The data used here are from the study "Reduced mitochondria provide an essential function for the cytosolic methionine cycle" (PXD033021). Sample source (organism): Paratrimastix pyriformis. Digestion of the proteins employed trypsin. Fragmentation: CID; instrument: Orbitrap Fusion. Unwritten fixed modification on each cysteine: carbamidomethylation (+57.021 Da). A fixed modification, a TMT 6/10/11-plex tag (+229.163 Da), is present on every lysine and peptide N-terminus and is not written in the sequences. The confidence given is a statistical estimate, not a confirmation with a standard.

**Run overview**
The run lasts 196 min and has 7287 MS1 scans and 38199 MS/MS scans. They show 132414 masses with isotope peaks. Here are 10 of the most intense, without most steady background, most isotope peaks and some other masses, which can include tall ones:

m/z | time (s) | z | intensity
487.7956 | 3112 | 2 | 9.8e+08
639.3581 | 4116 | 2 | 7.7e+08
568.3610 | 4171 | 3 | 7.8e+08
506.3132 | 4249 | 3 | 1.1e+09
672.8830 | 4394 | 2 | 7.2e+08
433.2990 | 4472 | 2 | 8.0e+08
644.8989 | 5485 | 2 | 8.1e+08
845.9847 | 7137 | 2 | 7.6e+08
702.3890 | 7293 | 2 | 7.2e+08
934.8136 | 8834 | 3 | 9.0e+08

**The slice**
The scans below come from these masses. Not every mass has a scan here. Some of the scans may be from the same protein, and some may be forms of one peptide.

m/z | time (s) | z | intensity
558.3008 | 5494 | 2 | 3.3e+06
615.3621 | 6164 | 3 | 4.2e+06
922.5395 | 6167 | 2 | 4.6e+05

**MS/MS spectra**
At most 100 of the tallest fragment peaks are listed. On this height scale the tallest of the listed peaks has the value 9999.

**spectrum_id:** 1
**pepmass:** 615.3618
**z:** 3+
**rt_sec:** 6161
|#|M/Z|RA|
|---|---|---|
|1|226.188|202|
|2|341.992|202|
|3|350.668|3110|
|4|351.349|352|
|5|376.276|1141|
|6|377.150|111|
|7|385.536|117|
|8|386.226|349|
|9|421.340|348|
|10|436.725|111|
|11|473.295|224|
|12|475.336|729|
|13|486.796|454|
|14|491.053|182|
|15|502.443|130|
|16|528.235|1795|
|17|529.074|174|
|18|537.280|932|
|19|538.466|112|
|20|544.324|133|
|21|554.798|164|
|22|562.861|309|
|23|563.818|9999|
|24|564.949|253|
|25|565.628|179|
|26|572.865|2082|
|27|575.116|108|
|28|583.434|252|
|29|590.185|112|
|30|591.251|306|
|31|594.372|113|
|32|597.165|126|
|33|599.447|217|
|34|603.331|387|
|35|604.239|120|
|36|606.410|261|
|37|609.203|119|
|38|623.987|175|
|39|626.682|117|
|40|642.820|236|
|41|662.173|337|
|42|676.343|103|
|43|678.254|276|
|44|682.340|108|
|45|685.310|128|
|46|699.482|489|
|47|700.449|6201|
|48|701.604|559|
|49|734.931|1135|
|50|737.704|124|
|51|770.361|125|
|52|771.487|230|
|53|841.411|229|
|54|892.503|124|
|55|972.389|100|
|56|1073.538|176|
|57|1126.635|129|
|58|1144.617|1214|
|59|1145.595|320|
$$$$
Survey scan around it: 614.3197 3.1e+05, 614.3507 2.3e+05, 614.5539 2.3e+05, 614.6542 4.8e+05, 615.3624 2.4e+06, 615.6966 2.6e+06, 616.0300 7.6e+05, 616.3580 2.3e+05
Interpreted peaks: 376.276 = y1; 475.336 = y2; 700.449 = y4; 771.487 = y5; 1144.617 = b9
Call: VEVNVAMTAPQVK [probable]
Source protein: Ubiquitin carboxyl-terminal hydrolase 47 C-terminal domain-containing protein (PAPYR_2407, A0ABQ8UQB4)

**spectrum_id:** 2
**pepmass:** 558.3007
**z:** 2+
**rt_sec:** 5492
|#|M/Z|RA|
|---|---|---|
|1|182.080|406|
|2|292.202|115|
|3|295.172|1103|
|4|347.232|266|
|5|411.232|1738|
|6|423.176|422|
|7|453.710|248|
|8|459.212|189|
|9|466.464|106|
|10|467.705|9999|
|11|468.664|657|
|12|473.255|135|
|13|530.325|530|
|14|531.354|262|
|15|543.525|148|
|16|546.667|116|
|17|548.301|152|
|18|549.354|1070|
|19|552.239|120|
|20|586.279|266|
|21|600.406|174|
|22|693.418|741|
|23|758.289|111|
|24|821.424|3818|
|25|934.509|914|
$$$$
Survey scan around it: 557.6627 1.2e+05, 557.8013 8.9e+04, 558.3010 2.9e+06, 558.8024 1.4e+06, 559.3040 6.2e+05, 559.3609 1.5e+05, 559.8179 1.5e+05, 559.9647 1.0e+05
Interpreted peaks: 182.080 = y1; 295.172 = y2; 530.325 = b3; 586.279 = y4; 821.424 = b5; 934.509 = b6
Call: QTAYQLY [secure]
Source protein: Response regulator (PAPYR_5557, A0ABQ8UH70)

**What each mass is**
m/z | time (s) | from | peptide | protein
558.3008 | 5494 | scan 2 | QTAYQLY | Response regulator (A0ABQ8UH70)
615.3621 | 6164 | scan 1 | VEVNVAMTAPQVK | Ubiquitin carboxyl-terminal hydrolase 47 C-terminal domain-containing protein (A0ABQ8UQB4)
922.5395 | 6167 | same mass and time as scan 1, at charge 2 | VEVNVAMTAPQVK | Ubiquitin carboxyl-terminal hydrolase 47 C-terminal domain-containing protein (A0ABQ8UQB4)